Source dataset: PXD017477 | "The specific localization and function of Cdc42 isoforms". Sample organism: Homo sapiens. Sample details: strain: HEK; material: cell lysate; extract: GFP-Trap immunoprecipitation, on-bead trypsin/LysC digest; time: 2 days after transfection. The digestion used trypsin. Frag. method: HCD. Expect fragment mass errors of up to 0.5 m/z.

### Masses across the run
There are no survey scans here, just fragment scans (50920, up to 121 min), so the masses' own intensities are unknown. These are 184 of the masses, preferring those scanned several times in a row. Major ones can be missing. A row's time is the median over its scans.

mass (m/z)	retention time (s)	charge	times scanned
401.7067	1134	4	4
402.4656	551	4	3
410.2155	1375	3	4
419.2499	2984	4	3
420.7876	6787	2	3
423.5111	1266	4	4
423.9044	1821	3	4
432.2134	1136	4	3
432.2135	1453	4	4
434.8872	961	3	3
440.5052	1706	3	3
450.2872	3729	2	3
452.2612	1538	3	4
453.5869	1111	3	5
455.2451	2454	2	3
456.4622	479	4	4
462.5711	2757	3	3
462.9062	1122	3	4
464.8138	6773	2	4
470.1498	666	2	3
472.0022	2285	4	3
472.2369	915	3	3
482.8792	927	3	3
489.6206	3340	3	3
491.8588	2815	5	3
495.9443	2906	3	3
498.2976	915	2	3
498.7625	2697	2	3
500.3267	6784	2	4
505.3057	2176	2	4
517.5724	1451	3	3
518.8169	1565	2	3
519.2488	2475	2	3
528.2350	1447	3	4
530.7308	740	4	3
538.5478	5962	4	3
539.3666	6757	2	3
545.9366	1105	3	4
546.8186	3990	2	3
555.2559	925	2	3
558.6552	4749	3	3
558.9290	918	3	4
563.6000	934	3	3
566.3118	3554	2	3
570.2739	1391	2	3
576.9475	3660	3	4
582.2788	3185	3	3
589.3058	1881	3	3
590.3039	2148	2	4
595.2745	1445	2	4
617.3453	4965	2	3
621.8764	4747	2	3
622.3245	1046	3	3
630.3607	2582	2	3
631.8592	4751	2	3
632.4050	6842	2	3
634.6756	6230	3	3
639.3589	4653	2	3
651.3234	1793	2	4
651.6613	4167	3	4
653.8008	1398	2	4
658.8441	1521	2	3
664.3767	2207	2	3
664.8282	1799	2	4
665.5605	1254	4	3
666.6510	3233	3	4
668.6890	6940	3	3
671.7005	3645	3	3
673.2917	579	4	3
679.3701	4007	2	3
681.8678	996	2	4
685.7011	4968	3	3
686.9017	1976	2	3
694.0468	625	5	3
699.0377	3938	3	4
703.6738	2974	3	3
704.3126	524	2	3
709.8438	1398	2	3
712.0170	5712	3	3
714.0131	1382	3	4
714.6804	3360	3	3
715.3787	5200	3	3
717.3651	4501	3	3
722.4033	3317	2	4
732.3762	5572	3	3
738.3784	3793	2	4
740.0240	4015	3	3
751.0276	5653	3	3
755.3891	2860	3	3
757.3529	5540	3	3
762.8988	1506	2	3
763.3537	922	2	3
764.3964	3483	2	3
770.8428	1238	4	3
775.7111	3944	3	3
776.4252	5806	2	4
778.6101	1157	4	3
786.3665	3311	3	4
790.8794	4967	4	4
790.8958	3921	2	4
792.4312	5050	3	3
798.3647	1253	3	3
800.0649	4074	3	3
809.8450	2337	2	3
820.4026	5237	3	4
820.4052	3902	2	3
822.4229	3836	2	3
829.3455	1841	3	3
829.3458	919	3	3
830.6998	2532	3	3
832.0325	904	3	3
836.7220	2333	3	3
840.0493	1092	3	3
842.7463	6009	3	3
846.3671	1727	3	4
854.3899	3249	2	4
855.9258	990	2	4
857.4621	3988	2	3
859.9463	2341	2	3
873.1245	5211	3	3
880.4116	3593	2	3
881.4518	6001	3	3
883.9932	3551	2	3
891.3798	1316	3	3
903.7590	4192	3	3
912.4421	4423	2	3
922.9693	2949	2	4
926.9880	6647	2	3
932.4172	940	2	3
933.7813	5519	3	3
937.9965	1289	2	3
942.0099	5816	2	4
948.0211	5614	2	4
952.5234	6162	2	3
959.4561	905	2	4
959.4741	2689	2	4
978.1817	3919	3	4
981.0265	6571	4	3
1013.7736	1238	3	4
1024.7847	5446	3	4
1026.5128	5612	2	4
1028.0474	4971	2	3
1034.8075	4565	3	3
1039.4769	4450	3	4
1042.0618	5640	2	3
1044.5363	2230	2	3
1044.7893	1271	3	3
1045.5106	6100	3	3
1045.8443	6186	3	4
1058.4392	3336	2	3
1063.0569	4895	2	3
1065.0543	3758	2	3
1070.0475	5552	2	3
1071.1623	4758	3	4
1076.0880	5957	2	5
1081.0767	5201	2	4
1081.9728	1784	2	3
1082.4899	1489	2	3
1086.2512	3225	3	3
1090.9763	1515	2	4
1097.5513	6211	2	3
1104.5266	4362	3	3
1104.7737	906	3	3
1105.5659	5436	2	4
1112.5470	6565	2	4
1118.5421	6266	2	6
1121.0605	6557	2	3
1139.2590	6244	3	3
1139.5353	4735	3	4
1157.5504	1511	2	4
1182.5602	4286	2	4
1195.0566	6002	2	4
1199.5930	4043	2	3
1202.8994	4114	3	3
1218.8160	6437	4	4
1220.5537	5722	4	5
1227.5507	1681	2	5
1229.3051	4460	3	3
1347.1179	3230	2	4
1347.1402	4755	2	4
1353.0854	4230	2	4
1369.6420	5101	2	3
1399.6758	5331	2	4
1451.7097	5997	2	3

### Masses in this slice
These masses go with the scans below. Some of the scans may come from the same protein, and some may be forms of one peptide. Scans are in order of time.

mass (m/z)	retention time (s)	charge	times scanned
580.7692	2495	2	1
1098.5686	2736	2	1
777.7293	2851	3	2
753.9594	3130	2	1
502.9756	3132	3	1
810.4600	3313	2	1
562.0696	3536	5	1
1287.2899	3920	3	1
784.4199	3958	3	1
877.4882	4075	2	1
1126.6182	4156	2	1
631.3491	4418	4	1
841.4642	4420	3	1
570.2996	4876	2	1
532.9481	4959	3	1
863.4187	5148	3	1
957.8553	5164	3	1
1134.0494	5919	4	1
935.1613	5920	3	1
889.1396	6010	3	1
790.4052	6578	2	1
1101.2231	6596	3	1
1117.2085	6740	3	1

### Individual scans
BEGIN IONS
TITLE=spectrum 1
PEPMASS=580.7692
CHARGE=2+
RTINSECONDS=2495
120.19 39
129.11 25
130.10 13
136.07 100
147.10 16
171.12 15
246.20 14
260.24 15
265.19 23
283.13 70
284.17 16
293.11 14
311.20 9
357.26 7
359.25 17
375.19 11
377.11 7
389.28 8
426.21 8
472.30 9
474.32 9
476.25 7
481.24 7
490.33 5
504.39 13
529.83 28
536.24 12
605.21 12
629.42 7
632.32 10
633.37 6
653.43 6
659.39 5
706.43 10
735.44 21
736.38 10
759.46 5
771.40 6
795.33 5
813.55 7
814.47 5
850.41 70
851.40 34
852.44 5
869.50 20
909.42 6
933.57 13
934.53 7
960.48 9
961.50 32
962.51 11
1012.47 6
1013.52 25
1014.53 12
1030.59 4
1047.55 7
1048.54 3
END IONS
Match: FYDCSAVEVK
Probability correct: 90%
Could also be: n/a
From: Partitioning defective 6 homolog gamma (PARD6G, Q9BYG4)
Peak annotations: y1-H2O 129.11, Y immonium 136.07, y1 147.10, y2 246.20, a2 283.13, b2-H2O 293.11, b2 311.20, y3-H2O 357.26, y7-H2O^2 359.25, y3 375.19, b3 426.21, y4 474.32, y6 632.32, y7 735.44, y7 isotope 736.38, y8 850.41, y8 isotope 851.40, y9 1013.52

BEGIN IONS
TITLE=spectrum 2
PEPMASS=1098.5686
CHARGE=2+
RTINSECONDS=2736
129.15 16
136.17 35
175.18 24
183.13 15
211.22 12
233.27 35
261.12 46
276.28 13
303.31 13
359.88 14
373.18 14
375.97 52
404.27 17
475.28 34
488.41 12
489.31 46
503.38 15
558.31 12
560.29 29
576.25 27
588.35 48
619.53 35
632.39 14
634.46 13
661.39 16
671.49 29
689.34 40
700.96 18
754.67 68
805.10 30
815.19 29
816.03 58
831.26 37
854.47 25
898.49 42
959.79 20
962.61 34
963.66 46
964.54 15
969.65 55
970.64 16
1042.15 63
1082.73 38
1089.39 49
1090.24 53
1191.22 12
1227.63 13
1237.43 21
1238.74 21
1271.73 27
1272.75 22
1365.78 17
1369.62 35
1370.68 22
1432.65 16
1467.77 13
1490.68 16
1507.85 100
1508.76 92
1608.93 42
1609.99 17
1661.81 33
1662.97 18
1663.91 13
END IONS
Match: LPYDVTPEQALAHEEVKTR
Probability correct: 99%
Could also be: n/a
From: Ras GTPase-activating-like protein IQGAP1 (IQGAP1, P46940)
Peak annotations: Y immonium 136.17, y1 175.18, a2 183.13, b2 211.22, y2 276.28, y3 404.27, b4 489.31, y4 503.38, a5 560.29, b5 588.35, y5 632.39, a6 661.39, b6-H2O 671.49, b6 689.34, y13^2 754.67, y14^2 805.10, y15^2 854.47, y7 898.49, y8 969.65, y8 isotope 970.64, y18^2 1042.15, y9 1082.73, prec-H2O^2 1089.39, b11 1227.63, y13 1507.85, y13 isotope 1508.76, y14 1608.93, y14 isotope 1609.99

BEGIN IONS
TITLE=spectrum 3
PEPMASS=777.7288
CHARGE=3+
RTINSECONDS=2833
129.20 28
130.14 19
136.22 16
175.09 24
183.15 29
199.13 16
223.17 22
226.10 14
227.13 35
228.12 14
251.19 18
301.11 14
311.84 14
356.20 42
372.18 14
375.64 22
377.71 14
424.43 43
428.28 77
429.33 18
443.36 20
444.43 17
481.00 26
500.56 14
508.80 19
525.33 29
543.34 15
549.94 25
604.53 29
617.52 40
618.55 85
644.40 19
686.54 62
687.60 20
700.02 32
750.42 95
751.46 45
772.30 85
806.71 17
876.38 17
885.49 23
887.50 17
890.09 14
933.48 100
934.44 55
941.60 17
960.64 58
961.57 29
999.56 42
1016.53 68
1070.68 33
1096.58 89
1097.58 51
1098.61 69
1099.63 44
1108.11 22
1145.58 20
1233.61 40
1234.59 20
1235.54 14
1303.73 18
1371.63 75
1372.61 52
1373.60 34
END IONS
Match: SRDALTQINVHYGGVQNLCSR
Probability correct: 90%
Could also be: n/a
From: Plasma membrane calcium-transporting ATPase 4 (ATP2B4, P23634)
Peak annotations: Y immonium 136.22, y1 175.09, y3^2 183.15, b2-H2O 226.10, b2-NH3 227.13, b8^2 443.36, b9^2 500.56, b5-H2O 525.33, b5 543.34, b10^2 549.94, y11^2 617.52, b11^2 618.55, b6 644.40, b12^2 700.02, b15^2 806.71, y8 876.38, b8 885.49, y9 933.48, y9 isotope 934.44, b9 999.56, y10 1096.58, y10 isotope 1097.58, b10 1098.61, b10 isotope 1099.63, y11 1233.61, y11 isotope 1234.59

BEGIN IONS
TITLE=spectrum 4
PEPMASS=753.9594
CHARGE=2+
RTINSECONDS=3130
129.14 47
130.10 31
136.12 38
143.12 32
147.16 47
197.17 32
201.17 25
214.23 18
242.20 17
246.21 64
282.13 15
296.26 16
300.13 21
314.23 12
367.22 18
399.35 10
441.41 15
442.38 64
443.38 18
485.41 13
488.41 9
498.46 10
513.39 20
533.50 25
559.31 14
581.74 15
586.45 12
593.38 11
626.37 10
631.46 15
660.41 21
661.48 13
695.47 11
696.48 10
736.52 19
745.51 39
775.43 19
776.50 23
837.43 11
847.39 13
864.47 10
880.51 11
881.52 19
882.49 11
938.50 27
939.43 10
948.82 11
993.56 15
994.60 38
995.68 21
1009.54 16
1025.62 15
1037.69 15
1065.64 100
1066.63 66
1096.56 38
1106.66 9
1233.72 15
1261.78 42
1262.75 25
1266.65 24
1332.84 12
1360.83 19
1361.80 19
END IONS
Match: GQNALRQILAPVVK
Probability correct: 99%
Could also be: n/a
From: Ras GTPase-activating-like protein IQGAP1 (IQGAP1, P46940)
Peak annotations: y1-H2O 129.14, y1 147.16, y2 246.21, b3-H2O 282.13, b3 300.13, b8^2 441.41, y4 442.38, y4 isotope 443.38, y5 513.39, b10^2 533.50, y6 626.37, b12^2 631.46, b8-NH3 864.47, b8 881.52, b8 isotope 882.49, b9 994.60, b9 isotope 995.68, a10 1037.69, b10 1065.64, b10 isotope 1066.63, b12 1261.78, b12 isotope 1262.75, a13 1332.84, b13 1360.83, b13 isotope 1361.80

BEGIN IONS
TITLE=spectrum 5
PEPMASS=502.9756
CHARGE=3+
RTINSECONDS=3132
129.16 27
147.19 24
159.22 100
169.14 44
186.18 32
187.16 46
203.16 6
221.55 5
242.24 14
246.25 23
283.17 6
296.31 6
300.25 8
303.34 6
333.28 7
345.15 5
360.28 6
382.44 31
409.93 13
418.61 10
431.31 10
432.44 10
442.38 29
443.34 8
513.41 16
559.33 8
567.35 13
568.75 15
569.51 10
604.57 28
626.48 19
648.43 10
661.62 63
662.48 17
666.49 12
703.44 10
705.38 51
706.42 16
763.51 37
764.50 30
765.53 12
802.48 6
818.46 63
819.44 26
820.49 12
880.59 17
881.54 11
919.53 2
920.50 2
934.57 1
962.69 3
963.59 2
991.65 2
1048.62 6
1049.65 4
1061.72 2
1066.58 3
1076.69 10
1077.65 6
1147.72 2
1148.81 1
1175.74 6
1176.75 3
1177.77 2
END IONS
Same neutral mass as scan 4, in a different charge state and at about the same time. The peaks in common include that scan's b3, y1, y2, y4, y5 and y6.
Match: GQNALRQILAPVVK
Probability correct: 99%
Could also be: n/a
From: Ras GTPase-activating-like protein IQGAP1 (IQGAP1, P46940)
Peak annotations: y1-H2O 129.16, y1 147.19, b2-NH3 169.14, b2 186.18, y2 246.25, b3-NH3 283.17, b3 300.25, b8-H2O^2 432.44, y4 442.38, y4 isotope 443.34, y5 513.41, y10^2 568.75, y11^2 604.57, y6 626.48, y12^2 661.62, b10-NH3 1048.62, b10-NH3 isotope 1049.65

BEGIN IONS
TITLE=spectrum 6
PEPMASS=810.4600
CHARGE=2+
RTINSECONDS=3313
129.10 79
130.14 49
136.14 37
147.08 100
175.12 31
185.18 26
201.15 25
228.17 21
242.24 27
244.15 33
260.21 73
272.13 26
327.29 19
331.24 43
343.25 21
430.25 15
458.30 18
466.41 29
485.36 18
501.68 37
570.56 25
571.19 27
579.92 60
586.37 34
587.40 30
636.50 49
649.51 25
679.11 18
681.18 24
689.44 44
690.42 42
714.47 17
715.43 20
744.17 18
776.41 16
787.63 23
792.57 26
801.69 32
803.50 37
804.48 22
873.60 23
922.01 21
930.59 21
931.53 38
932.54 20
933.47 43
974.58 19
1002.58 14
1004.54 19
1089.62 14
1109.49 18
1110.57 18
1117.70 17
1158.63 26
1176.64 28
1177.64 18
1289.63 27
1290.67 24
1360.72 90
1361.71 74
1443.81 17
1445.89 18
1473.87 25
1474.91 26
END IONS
Match: ARDTFVLQASSLAIK
Probability correct: 99%
Could also be: n/a
From: Puratrophin-1 (PLEKHG4, Q58EX7)
Peak annotations: y1-H2O 129.10, y1 147.08, b2 228.17, y2-H2O 242.24, y2 260.21, y3 331.24, b3 343.25, y7 689.44, prec-H2O^2 801.69, b7 803.50, b7 isotope 804.48, y9 930.59, b8 931.53, b8 isotope 932.54, a9 974.58, b9 1002.58, b10 1089.62, b11-H2O 1158.63, b11 or y11 1176.64, b12 1289.63, b12 isotope 1290.67, b13 1360.72, b13 isotope 1361.71, b14 1473.87, b14 isotope 1474.91

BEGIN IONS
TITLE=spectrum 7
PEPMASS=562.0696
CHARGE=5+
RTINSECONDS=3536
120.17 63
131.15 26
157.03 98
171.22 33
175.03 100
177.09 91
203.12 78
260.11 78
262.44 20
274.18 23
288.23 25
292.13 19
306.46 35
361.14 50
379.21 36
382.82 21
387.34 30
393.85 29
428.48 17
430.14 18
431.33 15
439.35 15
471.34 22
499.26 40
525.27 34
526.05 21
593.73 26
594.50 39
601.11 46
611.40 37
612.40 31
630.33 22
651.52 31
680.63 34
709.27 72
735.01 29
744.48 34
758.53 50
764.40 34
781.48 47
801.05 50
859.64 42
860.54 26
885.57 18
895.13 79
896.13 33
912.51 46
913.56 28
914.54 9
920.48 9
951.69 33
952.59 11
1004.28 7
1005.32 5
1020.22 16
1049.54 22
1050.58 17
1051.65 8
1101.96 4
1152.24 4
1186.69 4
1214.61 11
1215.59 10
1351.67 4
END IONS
Match: SDGFPTYHLACVVDDHHMGISHVLR
Probability correct: 90%
Could also be: n/a
From: Nondiscriminating glutamyl-tRNA synthetase EARS2, mitochondrial (EARS2, Q5JPH6)
Peak annotations: F immonium 120.17, y1-H2O 157.03, y1 or a2 175.03, b2 203.12, b3 260.11, y2 288.23, y3 387.34, y9^2 525.27, y10^2 593.73, y5 611.40, y11^2 651.52, y18^3 680.63, y12^2 709.27, y19^3 735.01, b14-H2O^2 744.48, y13^2 758.53, y7 781.48, y21^3 801.05, y15^2 859.64, y16^2 895.13, y8 912.51, y8 isotope 913.56, y17^2 951.69, b18-H2O^2 1004.28, y18^2 1020.22, y9 1049.54, y9 isotope 1050.58, y19^2 1101.96, y20^2 1152.24, y10 1186.69

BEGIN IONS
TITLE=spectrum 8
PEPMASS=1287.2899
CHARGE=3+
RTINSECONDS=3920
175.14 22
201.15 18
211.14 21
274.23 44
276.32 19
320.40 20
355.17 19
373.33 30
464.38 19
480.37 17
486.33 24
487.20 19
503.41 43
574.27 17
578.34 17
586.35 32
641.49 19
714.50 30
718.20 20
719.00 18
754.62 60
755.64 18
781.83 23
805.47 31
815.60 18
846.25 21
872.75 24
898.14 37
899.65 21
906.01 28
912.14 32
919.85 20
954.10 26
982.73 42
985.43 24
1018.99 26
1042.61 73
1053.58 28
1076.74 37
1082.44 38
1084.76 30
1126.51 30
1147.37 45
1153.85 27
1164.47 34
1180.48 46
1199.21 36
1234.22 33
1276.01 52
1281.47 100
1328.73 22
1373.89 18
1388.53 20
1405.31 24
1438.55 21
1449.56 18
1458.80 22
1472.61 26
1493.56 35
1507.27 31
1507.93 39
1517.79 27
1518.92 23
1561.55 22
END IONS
Match: SWVNQMESQTGEASKLPYDVTPEQ(deam)ALAHEEVKTR
Probability correct: 45%
Could also be: SWVNQMESQ(deam)TGEASKLPYDVTPEQALAHEEVKTR (prob. 10%); SWVNQMESQTGEASKLPYDVTPEQALAHEEVKTR with an M+1 precursor (prob. 5%)
From: Ras GTPase-activating-like protein IQGAP1 (IQGAP1, P46940), if the peptide is right
Peak annotations under the best match: y1 175.14, b2 274.23, y2 276.32, b3-H2O 355.17, b3 373.33, y4-NH3 486.33, y4 503.41, b18^2 1018.99, y18^2 1042.61, b19^2 1076.74, y9 1082.44, b20^2 1126.51, y10 1153.85, prec-H2O^3 1281.47, y27^2 1493.56, b14-H2O 1517.79, b14-H2O isotope 1518.92

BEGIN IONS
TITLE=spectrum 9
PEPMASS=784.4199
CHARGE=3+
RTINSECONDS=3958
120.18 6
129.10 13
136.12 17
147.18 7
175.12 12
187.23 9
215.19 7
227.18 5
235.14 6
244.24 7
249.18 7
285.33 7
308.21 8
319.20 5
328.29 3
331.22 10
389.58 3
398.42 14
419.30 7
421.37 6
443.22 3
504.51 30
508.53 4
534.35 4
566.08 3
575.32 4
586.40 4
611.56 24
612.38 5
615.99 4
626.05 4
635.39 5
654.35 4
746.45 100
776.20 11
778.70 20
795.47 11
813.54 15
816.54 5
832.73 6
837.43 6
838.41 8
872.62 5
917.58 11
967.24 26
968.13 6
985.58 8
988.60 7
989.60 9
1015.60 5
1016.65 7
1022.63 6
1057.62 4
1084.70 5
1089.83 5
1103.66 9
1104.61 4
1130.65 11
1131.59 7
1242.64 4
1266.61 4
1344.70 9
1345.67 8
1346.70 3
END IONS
Match: DFRPVSSIIDVDLVPETHRR
Probability correct: 99%
Could also be: n/a
From: Partitioning defective 6 homolog gamma (PARD6G, Q9BYG4)
Peak annotations: F immonium 120.18, y1 175.12, a2 235.14, y4^2 285.33, b5^2 308.21, y2 331.22, y6^2 398.42, b3 419.30, y8^2 504.51, b10^2 566.08, y10^2 611.56, y19^3 746.45, prec-H2O^3 778.70, y6 795.47, y14-H2O^2 816.54, y17^2 967.24, y8-H2O 989.60, b9 1015.60, b10 1130.65, b10 isotope 1131.59, b12 1344.70, b12 isotope 1345.67

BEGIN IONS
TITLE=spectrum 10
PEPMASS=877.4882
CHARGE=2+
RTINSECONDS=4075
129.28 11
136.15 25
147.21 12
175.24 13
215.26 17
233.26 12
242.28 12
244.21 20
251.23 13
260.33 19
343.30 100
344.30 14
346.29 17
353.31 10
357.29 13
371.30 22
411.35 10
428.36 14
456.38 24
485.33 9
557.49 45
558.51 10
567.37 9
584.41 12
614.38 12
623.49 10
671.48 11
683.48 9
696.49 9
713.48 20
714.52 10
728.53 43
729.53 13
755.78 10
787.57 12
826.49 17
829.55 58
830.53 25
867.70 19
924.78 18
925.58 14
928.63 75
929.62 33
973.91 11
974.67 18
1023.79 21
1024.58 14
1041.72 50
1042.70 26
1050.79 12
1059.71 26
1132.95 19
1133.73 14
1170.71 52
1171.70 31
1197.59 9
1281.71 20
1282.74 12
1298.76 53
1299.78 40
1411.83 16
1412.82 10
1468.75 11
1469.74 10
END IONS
Match: VDQIQEIVTGNPTVIK
Probability correct: 99%
Could also be: n/a
From: Ras GTPase-activating-like protein IQGAP1 (IQGAP1, P46940)
Peak annotations: y1-H2O 129.28, y1 147.21, b2 215.26, y2-H2O 242.28, y2 260.33, b3 343.30, a4 428.36, b4 456.38, y5 557.49, y5 isotope 558.51, b5-NH3 567.37, b5 584.41, y6 671.48, b6-NH3 696.49, b6 713.48, b6 isotope 714.52, y7 728.53, y7 isotope 729.53, b7 826.49, y8 829.55, y8 isotope 830.53, y9 928.63, y9 isotope 929.62, y10 1041.72, y10 isotope 1042.70, y11 1170.71, y11 isotope 1171.70, b11 1197.59, y12 1298.76, y12 isotope 1299.78, y13 1411.83, y13 isotope 1412.82

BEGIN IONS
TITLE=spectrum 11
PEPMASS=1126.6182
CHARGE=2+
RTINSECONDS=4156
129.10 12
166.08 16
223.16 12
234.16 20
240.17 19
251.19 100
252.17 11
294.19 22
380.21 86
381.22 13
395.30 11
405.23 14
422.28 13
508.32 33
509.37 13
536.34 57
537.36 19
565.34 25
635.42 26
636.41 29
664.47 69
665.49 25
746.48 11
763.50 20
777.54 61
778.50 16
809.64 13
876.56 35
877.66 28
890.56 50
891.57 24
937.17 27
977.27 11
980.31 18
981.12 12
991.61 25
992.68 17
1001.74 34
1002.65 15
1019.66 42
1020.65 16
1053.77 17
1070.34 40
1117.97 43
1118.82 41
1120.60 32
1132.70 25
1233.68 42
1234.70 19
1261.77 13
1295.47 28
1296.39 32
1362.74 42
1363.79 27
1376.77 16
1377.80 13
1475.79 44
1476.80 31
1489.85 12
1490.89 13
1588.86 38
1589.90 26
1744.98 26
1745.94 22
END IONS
Match: LHEKGVLLEIEDLQVNQFK
Probability correct: 99%
Could also be: n/a
From: Ras GTPase-activating-like protein IQGAP1 (IQGAP1, P46940)
Peak annotations: y1-H2O 129.10, a2 223.16, b2-NH3 234.16, b2 251.19, y2 294.19, b3 380.21, b3 isotope 381.22, y3-NH3 405.23, y3 422.28, b4 508.32, b4 isotope 509.37, y4 536.34, b5 565.34, y5 635.42, a6 636.41, b6 664.47, b6 isotope 665.49, y6-NH3 746.48, y6 763.50, b7 777.54, b7 isotope 778.50, b14^2 809.64, y7 876.56, b8 890.56, b8 isotope 891.57, y16^2 937.17, b17^2 980.31, y8 991.61, y8 isotope 992.68, y17^2 1001.74, b9 1019.66, b9 isotope 1020.65, b18^2 1053.77, y18^2 1070.34, prec-H2O^2 1117.97, y9 1120.60, b10 1132.70, y10 1233.68, y10 isotope 1234.70, b11 1261.77, y11 1362.74, y11 isotope 1363.79, b12 1376.77, b12 isotope 1377.80, y12 1475.79, y12 isotope 1476.80, b13 1489.85, b13 isotope 1490.89, y13 1588.86, y13 isotope 1589.90, y15 1744.98, y15 isotope 1745.94

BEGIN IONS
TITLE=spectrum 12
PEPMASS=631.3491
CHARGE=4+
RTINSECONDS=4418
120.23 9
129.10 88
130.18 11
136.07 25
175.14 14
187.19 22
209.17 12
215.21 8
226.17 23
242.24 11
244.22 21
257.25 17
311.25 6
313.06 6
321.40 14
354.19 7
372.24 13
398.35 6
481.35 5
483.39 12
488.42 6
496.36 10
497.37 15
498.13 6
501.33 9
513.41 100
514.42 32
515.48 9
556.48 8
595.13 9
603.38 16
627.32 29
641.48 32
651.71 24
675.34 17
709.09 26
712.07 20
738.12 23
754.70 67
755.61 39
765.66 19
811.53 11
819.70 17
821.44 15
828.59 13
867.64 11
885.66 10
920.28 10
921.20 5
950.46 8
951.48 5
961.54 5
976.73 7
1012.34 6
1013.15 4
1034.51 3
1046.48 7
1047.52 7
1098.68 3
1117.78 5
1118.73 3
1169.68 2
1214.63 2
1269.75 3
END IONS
Match: DKQQALGDHLDLASYLLKPIQR
Probability correct: 99%
Could also be: n/a
From: Puratrophin-1 (PLEKHG4, Q58EX7)
Peak annotations: Y immonium 136.07, y1 175.14, b2-H2O 226.17, b2 244.22, y4^2 257.25, y5^2 321.40, b3-H2O 354.19, b3 372.24, y3-H2O 398.35, y4-NH3 496.36, b9^2 497.37, y4 513.41, y4 isotope 514.42, y14^3 556.48, y10^2 or y15^3 595.13, y5 641.48, y11^2 or y17^3 651.71, y18^3 675.34, y12^2 709.09, b14-H2O^2 738.12, y6 754.70, y6 isotope 755.61, y13^2 765.66, b15-H2O^2 819.70, b15^2 828.59, y7 867.64, y16^2 920.28, y17^2 976.73, y18^2 1012.34, y9 1117.78, y9 isotope 1118.73

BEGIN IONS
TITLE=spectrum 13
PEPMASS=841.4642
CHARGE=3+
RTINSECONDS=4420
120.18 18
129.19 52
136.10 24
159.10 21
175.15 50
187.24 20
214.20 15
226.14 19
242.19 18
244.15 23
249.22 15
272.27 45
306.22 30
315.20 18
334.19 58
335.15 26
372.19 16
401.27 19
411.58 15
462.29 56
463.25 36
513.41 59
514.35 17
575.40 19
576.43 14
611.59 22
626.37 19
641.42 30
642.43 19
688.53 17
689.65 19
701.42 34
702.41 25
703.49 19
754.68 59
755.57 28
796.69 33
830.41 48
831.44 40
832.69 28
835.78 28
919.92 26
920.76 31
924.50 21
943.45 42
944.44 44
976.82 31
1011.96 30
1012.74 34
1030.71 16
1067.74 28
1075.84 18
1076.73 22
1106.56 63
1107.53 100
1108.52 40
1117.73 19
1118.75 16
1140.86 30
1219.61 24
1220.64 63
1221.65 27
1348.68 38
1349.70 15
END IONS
Same neutral mass as scan 12, in a different charge state and at about the same time. Recurring here: that scan's b3, y1, y4, y5, y9, y16^2, y17^2 and y18^2.
Match: DKQQALGDHLDLASYLLKPIQR
Probability correct: 99%
Could also be: n/a
From: Puratrophin-1 (PLEKHG4, Q58EX7)
Peak annotations: Y immonium 136.10, y1 175.15, b2-H2O 226.14, b2 244.15, b3 372.19, y4 513.41, y4 isotope 514.35, b11^2 611.59, y5 641.42, prec-H2O^3 835.78, y16^2 919.92, y17^2 976.82, y18^2 1011.96, y8 1030.71, b10 1106.56, y9 1117.73, y9 isotope 1118.75

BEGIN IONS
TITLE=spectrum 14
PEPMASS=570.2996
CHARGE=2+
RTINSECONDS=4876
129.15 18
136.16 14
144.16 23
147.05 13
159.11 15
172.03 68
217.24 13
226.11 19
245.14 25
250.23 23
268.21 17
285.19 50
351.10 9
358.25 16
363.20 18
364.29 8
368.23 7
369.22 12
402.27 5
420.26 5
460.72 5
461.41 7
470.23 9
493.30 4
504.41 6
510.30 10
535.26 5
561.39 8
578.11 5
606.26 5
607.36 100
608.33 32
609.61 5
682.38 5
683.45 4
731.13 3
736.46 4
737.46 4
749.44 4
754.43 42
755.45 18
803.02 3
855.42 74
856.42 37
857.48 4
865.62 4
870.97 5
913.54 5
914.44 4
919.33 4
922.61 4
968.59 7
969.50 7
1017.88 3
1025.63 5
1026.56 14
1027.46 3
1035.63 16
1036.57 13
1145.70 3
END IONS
Match: NGLTFPFICK
Probability correct: 90%
Could also be: n/a
From: Inositol-tetrakisphosphate 1-kinase (ITPK1, Q13572)
Peak annotations: y1-H2O 129.15, a2 144.16, y1 147.05, b2 172.03, y2 250.23, b3-NH3 268.21, b3 285.19, a4 358.25, y3 363.20, b4-H2O 368.23, b4-NH3 369.22, y4-NH3 493.30, y4 510.30, prec-H2O^2 561.39, y5 607.36, y5 isotope 608.33, y6-H2O 736.46, y6-NH3 737.46, a7 749.44, y6 754.43, y6 isotope 755.45, y7 855.42, y7 isotope 856.42, y8 968.59, y9 1025.63

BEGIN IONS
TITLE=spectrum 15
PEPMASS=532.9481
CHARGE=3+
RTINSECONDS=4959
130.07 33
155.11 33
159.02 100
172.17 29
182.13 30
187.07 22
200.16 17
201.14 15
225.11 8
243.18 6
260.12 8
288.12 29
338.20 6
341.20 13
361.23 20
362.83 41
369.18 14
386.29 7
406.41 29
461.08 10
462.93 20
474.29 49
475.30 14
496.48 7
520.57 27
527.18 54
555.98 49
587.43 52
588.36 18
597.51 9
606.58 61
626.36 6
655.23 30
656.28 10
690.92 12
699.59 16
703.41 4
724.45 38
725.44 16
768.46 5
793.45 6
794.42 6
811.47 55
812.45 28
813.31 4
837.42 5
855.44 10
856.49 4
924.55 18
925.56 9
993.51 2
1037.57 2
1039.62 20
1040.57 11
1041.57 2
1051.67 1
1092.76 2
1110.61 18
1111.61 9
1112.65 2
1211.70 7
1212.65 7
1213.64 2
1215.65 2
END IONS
Match: QAWTADISHLLWR
Probability correct: 99%
Could also be: n/a
From: Puratrophin-1 (PLEKHG4, Q58EX7)
Peak annotations: W immonium 159.02, a2 172.17, b2-H2O 182.13, b2 200.16, y2 361.23, y5^2 362.83, b3-NH3 369.18, b3 386.29, y6^2 406.41, y7^2 462.93, y3 474.29, y3 isotope 475.30, y8^2 520.57, prec-H2O^3 527.18, y9^2 555.98, y4 587.43, y4 isotope 588.36, y10-H2O^2 597.51, y10^2 606.58, y11^2 699.59, y5 724.45, y5 isotope 725.44, b7-H2O 768.46, y6-H2O 793.45, y6-NH3 794.42, y6 811.47, y6 isotope 812.45, b8-H2O 855.44, b8-H2O isotope 856.49, y7 924.55, y7 isotope 925.56, b9-NH3 993.51, y8 1039.62, y8 isotope 1040.57, y9 1110.61, y9 isotope 1111.61, y10 1211.70, y10 isotope 1212.65

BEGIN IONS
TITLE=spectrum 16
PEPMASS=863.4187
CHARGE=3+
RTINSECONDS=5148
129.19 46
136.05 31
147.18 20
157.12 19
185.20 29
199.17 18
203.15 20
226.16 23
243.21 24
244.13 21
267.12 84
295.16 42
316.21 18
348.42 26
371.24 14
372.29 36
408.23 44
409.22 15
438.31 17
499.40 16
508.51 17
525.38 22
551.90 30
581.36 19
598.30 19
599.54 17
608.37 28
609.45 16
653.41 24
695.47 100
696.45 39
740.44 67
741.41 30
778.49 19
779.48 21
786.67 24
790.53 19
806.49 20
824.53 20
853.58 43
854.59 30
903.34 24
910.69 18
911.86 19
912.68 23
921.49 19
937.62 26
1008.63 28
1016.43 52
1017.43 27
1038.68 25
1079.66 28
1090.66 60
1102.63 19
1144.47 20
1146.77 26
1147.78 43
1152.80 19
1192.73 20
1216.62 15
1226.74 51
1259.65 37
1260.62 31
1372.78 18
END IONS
Match: M(ox)FLGDN(deam)AHLSIINEYLSQSYQK
Probability correct: 75%
Could also be: M(ox)FLGDNAHLSIINEYLSQSYQK with an M+1 precursor (prob. 10%)
From: Ras GTPase-activating-like protein IQGAP1 (IQGAP1, P46940), if the peptide is right
Peak annotations under the best match: y1-H2O 129.19, Y immonium 136.05, y1 147.18, a2 267.12, b2 295.16, b6^2 348.42, b3 408.23, b3 isotope 409.22, y3 438.31, y4 525.38, y5 653.41, b6 695.47, b6 isotope 696.45, y6 740.44, y6 isotope 741.41, y7 853.58, y7 isotope 854.59, b8 903.34, y15^2 911.86, y8 or b9 1016.43, y20^2 1147.78, b11 1216.62, y10 1259.65, y10 isotope 1260.62, y11 1372.78

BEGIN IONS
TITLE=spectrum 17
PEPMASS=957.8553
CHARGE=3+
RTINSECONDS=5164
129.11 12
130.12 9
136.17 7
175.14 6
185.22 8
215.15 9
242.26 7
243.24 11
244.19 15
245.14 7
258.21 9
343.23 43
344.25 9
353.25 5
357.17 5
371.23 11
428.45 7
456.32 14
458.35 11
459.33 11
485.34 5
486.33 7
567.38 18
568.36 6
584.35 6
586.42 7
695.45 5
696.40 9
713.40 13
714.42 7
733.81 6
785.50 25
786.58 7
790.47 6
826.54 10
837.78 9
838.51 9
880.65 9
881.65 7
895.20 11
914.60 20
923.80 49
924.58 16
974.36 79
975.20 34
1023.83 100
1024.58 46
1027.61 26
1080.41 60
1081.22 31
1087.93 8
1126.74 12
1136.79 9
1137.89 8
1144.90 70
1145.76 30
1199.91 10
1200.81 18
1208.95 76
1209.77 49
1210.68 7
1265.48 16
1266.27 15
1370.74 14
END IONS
Compared with scan 10, the neutral mass is about 1117.58 Da heavier. Shared peaks include that scan's b2, b3, b4, b5, b6 and b7.
Match: VDQIQEIVTGNPTVIKMVVSFNRGAR
Probability correct: 99%
Could also be: n/a
From: Ras GTPase-activating-like protein IQGAP1 (IQGAP1, P46940)
Peak annotations: y1 175.14, b2 215.15, b3 343.23, a4 428.45, b4 456.32, b5-NH3 567.38, b5-NH3 isotope 568.36, b5 584.35, b6-H2O 695.45, b6-NH3 696.40, b6 713.40, b6 isotope 714.42, y7-NH3 790.47, b7 826.54, y16^2 895.20, y17-H2O^2 914.60, y17^2 923.80, y18^2 974.36, y19^2 1023.83, y20^2 1080.41, y10 1136.79, y10 isotope 1137.89, y21^2 1144.90, y22-H2O^2 1199.91, y22^2 1208.95, y23^2 1265.48

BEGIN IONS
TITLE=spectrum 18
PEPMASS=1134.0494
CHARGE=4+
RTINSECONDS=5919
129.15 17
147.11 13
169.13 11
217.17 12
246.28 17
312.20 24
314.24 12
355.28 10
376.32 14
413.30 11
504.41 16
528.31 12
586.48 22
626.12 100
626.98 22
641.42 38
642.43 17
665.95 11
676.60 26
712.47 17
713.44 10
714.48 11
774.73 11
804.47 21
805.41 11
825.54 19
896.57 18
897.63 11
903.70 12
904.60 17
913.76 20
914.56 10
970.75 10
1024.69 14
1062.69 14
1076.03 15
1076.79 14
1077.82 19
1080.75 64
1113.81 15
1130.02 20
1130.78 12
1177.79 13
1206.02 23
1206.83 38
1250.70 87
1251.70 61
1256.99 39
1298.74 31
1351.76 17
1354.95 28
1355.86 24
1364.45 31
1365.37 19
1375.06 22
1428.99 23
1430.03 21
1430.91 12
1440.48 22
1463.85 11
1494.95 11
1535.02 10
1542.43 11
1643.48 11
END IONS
Match: TDPVDIYKSWVNQMESQTGEASKLPYDVTPEQALAHEEVK
Probability correct: 99%
Could also be: n/a
From: Ras GTPase-activating-like protein IQGAP1 (IQGAP1, P46940)
Peak annotations: y1-H2O 129.15, y1 147.11, b2 217.17, y2 246.28, b3 314.24, b4 413.30, y4 504.41, b5 528.31, y11^2 626.12, y5 or b6 641.42, y12^2 676.60, y6 712.47, y6 isotope 713.44, b7 804.47, b7 isotope 805.41, y7 825.54, y8 896.57, y8 isotope 897.63, y16^2 913.76, y9 1024.69, y19^2 1077.82, prec-H2O^4 1130.02, y21^2 1177.79, y11 1250.70, y11 isotope 1251.70, y23^2 1256.99, y12 1351.76, b24^2 1354.95, y25^2 1364.45, y26^2 1428.99, b27^2 1542.43

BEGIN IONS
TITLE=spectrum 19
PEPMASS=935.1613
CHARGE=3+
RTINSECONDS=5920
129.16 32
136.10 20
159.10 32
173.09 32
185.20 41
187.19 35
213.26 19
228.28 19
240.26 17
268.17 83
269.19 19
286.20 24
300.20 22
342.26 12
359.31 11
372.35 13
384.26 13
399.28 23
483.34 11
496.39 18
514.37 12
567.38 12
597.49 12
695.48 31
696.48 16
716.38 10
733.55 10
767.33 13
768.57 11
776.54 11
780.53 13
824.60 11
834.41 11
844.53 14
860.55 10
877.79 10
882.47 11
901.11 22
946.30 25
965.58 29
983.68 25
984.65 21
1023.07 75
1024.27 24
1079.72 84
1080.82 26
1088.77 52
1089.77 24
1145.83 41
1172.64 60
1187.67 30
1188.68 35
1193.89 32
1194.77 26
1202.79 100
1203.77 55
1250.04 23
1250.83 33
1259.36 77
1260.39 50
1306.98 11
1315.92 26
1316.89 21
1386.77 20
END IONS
Match: ATILDLSCNKLTTLPSDFCGLTHLVK
Probability correct: 90%
Could also be: n/a
From: Leucine-rich repeat-containing protein 59 (LRRC59, Q96AG4)
Peak annotations: y1-H2O 129.16, b2 173.09, b3-H2O 268.17, b3 286.20, y3-NH3 342.26, y3 359.31, y7^2 384.26, b4 399.28, y4 496.39, b5 514.37, y5 597.49, y7 767.33, y20^2 1088.77, y21^2 1145.83, b11 1172.64, y23^2 1259.36

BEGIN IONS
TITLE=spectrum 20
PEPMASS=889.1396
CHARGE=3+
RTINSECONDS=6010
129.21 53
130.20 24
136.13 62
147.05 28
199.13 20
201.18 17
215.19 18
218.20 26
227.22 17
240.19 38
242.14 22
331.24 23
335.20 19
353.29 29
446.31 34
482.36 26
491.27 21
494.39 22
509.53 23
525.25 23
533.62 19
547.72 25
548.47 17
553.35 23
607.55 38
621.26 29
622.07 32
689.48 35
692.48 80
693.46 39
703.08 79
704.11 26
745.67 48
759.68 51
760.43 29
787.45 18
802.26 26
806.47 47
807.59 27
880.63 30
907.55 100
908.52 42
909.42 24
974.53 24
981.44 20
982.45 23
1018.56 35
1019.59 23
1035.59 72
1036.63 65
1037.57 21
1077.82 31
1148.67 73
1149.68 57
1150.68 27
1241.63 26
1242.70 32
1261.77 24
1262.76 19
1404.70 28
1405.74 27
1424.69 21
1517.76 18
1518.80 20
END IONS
Match: E(-h2o)KLEAYQHLFYLLQTNPTYLAK
Probability correct: 90%
Could also be: n/a
From: Ras GTPase-activating-like protein IQGAP1 (IQGAP1, P46940)
Peak annotations: y1-H2O 129.21, Y immonium 136.13, y1 147.05, y2-NH3 201.18, y2 218.20, b2 240.19, y3 331.24, b3-H2O 335.20, b3 353.29, b4 482.36, b8^2 491.27, y4 494.39, b9^2 547.72, b5 553.35, y6 692.48, y6 isotope 693.46, b11^2 703.08, b12^2 759.68, y7 806.47, y7 isotope 807.59, y8 907.55, y8 isotope 908.52, b8 981.44, y9-NH3 1018.56, y9-NH3 isotope 1019.59, y9 1035.59, b18-H2O^2 1077.82, y10 1148.67, y10 isotope 1149.68, b10 1241.63, y11 1261.77, y11 isotope 1262.76, b11 1404.70, b11 isotope 1405.74, y12 1424.69, b12 1517.76, b12 isotope 1518.80

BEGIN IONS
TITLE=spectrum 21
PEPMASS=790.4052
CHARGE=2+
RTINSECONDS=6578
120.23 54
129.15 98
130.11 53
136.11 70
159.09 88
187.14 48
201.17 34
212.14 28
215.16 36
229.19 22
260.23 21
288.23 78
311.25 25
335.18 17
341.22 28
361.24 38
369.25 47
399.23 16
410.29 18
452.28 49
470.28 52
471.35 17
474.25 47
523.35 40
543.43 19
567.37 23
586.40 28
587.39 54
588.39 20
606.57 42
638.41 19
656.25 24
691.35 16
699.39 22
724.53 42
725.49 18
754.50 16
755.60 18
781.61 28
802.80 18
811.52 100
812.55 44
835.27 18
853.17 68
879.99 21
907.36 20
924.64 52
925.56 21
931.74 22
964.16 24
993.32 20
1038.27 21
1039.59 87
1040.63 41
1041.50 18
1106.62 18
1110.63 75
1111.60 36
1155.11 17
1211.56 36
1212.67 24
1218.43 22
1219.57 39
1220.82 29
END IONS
Against scan 15, this peptide measures about 17.03 Da lighter. Shared peaks include scan 15's y5, y6, y7, y8, y9, y10, y10^2 and y11^2. Moved by the same mass: that scan's b3 to 369.25.
Match: (pyro)-QAWTADISHLLWR
Probability correct: 99%
Could also be: n/a
From: Puratrophin-1 (PLEKHG4, Q58EX7)
Peak annotations: W immonium 159.09, a3 341.22, y2 361.24, b3 369.25, b4-H2O 452.28, b4 470.28, b4 isotope 471.35, y3 474.25, b5-H2O 523.35, y4 587.39, y4 isotope 588.39, y10^2 606.57, b6 656.25, y11^2 699.39, y5 724.53, y5 isotope 725.49, prec-H2O^2 781.61, y6 811.52, y6 isotope 812.55, y7 924.64, y7 isotope 925.56, y8 1039.59, y8 isotope 1040.63, b10 1106.62, y9 1110.63, y9 isotope 1111.60, y10 1211.56, y10 isotope 1212.67, b11 1219.57

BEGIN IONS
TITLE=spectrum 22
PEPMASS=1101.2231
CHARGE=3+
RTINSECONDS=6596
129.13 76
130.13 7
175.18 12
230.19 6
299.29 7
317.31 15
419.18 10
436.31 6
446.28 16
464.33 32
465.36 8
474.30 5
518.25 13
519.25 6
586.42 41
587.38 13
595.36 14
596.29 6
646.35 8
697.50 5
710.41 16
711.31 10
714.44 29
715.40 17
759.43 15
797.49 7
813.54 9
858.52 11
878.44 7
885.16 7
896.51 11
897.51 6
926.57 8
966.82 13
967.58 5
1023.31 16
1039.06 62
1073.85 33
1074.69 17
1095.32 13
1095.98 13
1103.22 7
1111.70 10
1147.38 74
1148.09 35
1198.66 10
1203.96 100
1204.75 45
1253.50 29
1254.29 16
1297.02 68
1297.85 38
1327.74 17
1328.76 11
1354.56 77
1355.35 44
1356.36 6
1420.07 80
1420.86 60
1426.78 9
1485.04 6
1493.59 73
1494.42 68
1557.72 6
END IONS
Match: STKFMDSVIFTLYNYASNQREEYLLLR
Probability correct: 99%
Could also be: n/a
From: Ras GTPase-activating-like protein IQGAP1 (IQGAP1, P46940)
Peak annotations: y1 175.18, b3-H2O 299.29, b3 317.31, a4 436.31, b4-H2O 446.28, b4 464.33, b4 isotope 465.36, b5 595.36, b5 isotope 596.29, b6 710.41, b7 797.49, b8-H2O 878.44, y14^2 885.16, b8 896.51, b8 isotope 897.51, y15^2 966.82, y16^2 1023.31, y17^2 1073.85, prec-H2O^3 1095.32, y18^2 1147.38, y19^2 1203.96, y20^2 1253.50, y21^2 1297.02, y22^2 1354.56, y23^2 1420.07, y24^2 1493.59, y25^2 1557.72

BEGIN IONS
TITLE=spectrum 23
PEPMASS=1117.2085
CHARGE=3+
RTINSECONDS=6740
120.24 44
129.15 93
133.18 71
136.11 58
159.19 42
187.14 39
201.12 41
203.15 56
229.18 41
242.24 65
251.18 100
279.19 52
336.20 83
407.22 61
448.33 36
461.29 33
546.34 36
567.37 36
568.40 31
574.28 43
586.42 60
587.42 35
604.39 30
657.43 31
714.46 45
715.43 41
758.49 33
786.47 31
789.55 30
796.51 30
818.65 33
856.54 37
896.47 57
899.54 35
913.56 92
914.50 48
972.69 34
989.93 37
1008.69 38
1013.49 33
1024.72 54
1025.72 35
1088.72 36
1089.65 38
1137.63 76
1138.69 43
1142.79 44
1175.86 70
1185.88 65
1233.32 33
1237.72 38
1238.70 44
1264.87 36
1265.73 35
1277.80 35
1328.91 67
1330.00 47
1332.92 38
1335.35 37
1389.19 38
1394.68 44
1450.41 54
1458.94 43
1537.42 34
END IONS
Match: FMGVQMETFMLHYQDLLQLQYEGVAVMK
Probability correct: 90%
Could also be: n/a
From: Ras GTPase-activating-like protein IQGAP1 (IQGAP1, P46940)
Peak annotations: F immonium 120.24, y1-H2O 129.15, Y immonium 136.11, a2 251.18, b2 279.19, b3 336.20, y4 448.33, y6-H2O 586.42, y6 604.39, y8 896.47, y24^3 972.69, y26^3 or y9 1024.72, y10 1137.63, y10 isotope 1138.69, y11 1265.73, y22^2 1328.91, y23^2 1394.68

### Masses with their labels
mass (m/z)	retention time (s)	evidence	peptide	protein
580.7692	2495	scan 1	FYDCSAVEVK	PARD6G
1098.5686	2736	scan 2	LPYDVTPEQALAHEEVKTR	IQGAP1
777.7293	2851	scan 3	SRDALTQINVHYGGVQNLCSR	ATP2B4
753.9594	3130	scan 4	GQNALRQILAPVVK	IQGAP1
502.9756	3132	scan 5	GQNALRQILAPVVK	IQGAP1
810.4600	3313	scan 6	ARDTFVLQASSLAIK	PLEKHG4
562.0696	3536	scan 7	SDGFPTYHLACVVDDHHMGISHVLR	EARS2
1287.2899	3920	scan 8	SWVNQMESQTGEASKLPYDVTPEQ(deam)ALAHEEVKTR (only a guess)	IQGAP1, if the peptide is right
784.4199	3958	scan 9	DFRPVSSIIDVDLVPETHRR	PARD6G
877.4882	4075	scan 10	VDQIQEIVTGNPTVIK	IQGAP1
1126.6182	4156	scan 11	LHEKGVLLEIEDLQVNQFK	IQGAP1
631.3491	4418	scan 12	DKQQALGDHLDLASYLLKPIQR	PLEKHG4
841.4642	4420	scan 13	DKQQALGDHLDLASYLLKPIQR	PLEKHG4
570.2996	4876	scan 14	NGLTFPFICK	ITPK1
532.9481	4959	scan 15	QAWTADISHLLWR	PLEKHG4
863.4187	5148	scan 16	M(ox)FLGDN(deam)AHLSIINEYLSQSYQK (uncertain)	IQGAP1, if the peptide is right
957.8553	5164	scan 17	VDQIQEIVTGNPTVIKMVVSFNRGAR	IQGAP1
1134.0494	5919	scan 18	TDPVDIYKSWVNQMESQTGEASKLPYDVTPEQALAHEEVK	IQGAP1
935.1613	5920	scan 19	ATILDLSCNKLTTLPSDFCGLTHLVK	LRRC59
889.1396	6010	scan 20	E(-h2o)KLEAYQHLFYLLQTNPTYLAK	IQGAP1
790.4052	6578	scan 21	(pyro)-QAWTADISHLLWR	PLEKHG4
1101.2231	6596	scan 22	STKFMDSVIFTLYNYASNQREEYLLLR	IQGAP1
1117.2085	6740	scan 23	FMGVQMETFMLHYQDLLQLQYEGVAVMK	IQGAP1

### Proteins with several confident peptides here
- Scans 1 and 9: 2 peptides of Partitioning defective 6 homolog gamma (PARD6G, Q9BYG4). These scans cover residues 13-22 and 139-158 of its 376 residues.
- Scans 2, 4, 5, 10, 11, 17, 18, 20, 22 and 23: 9 peptides of Ras GTPase-activating-like protein IQGAP1 (IQGAP1, P46940). These scans cover residues 967-988, 998-1024, 1038-1077, 1089-1130, 1568-1586 and 1607-1634 of its 1657 residues. Scans 8 and 16 may belong here too.
- Scans 6, 12, 13, 15 and 21: 3 peptides of Puratrophin-1 (PLEKHG4, Q58EX7). These scans cover residues 845-866 and 1001-1028 of its 1191 residues.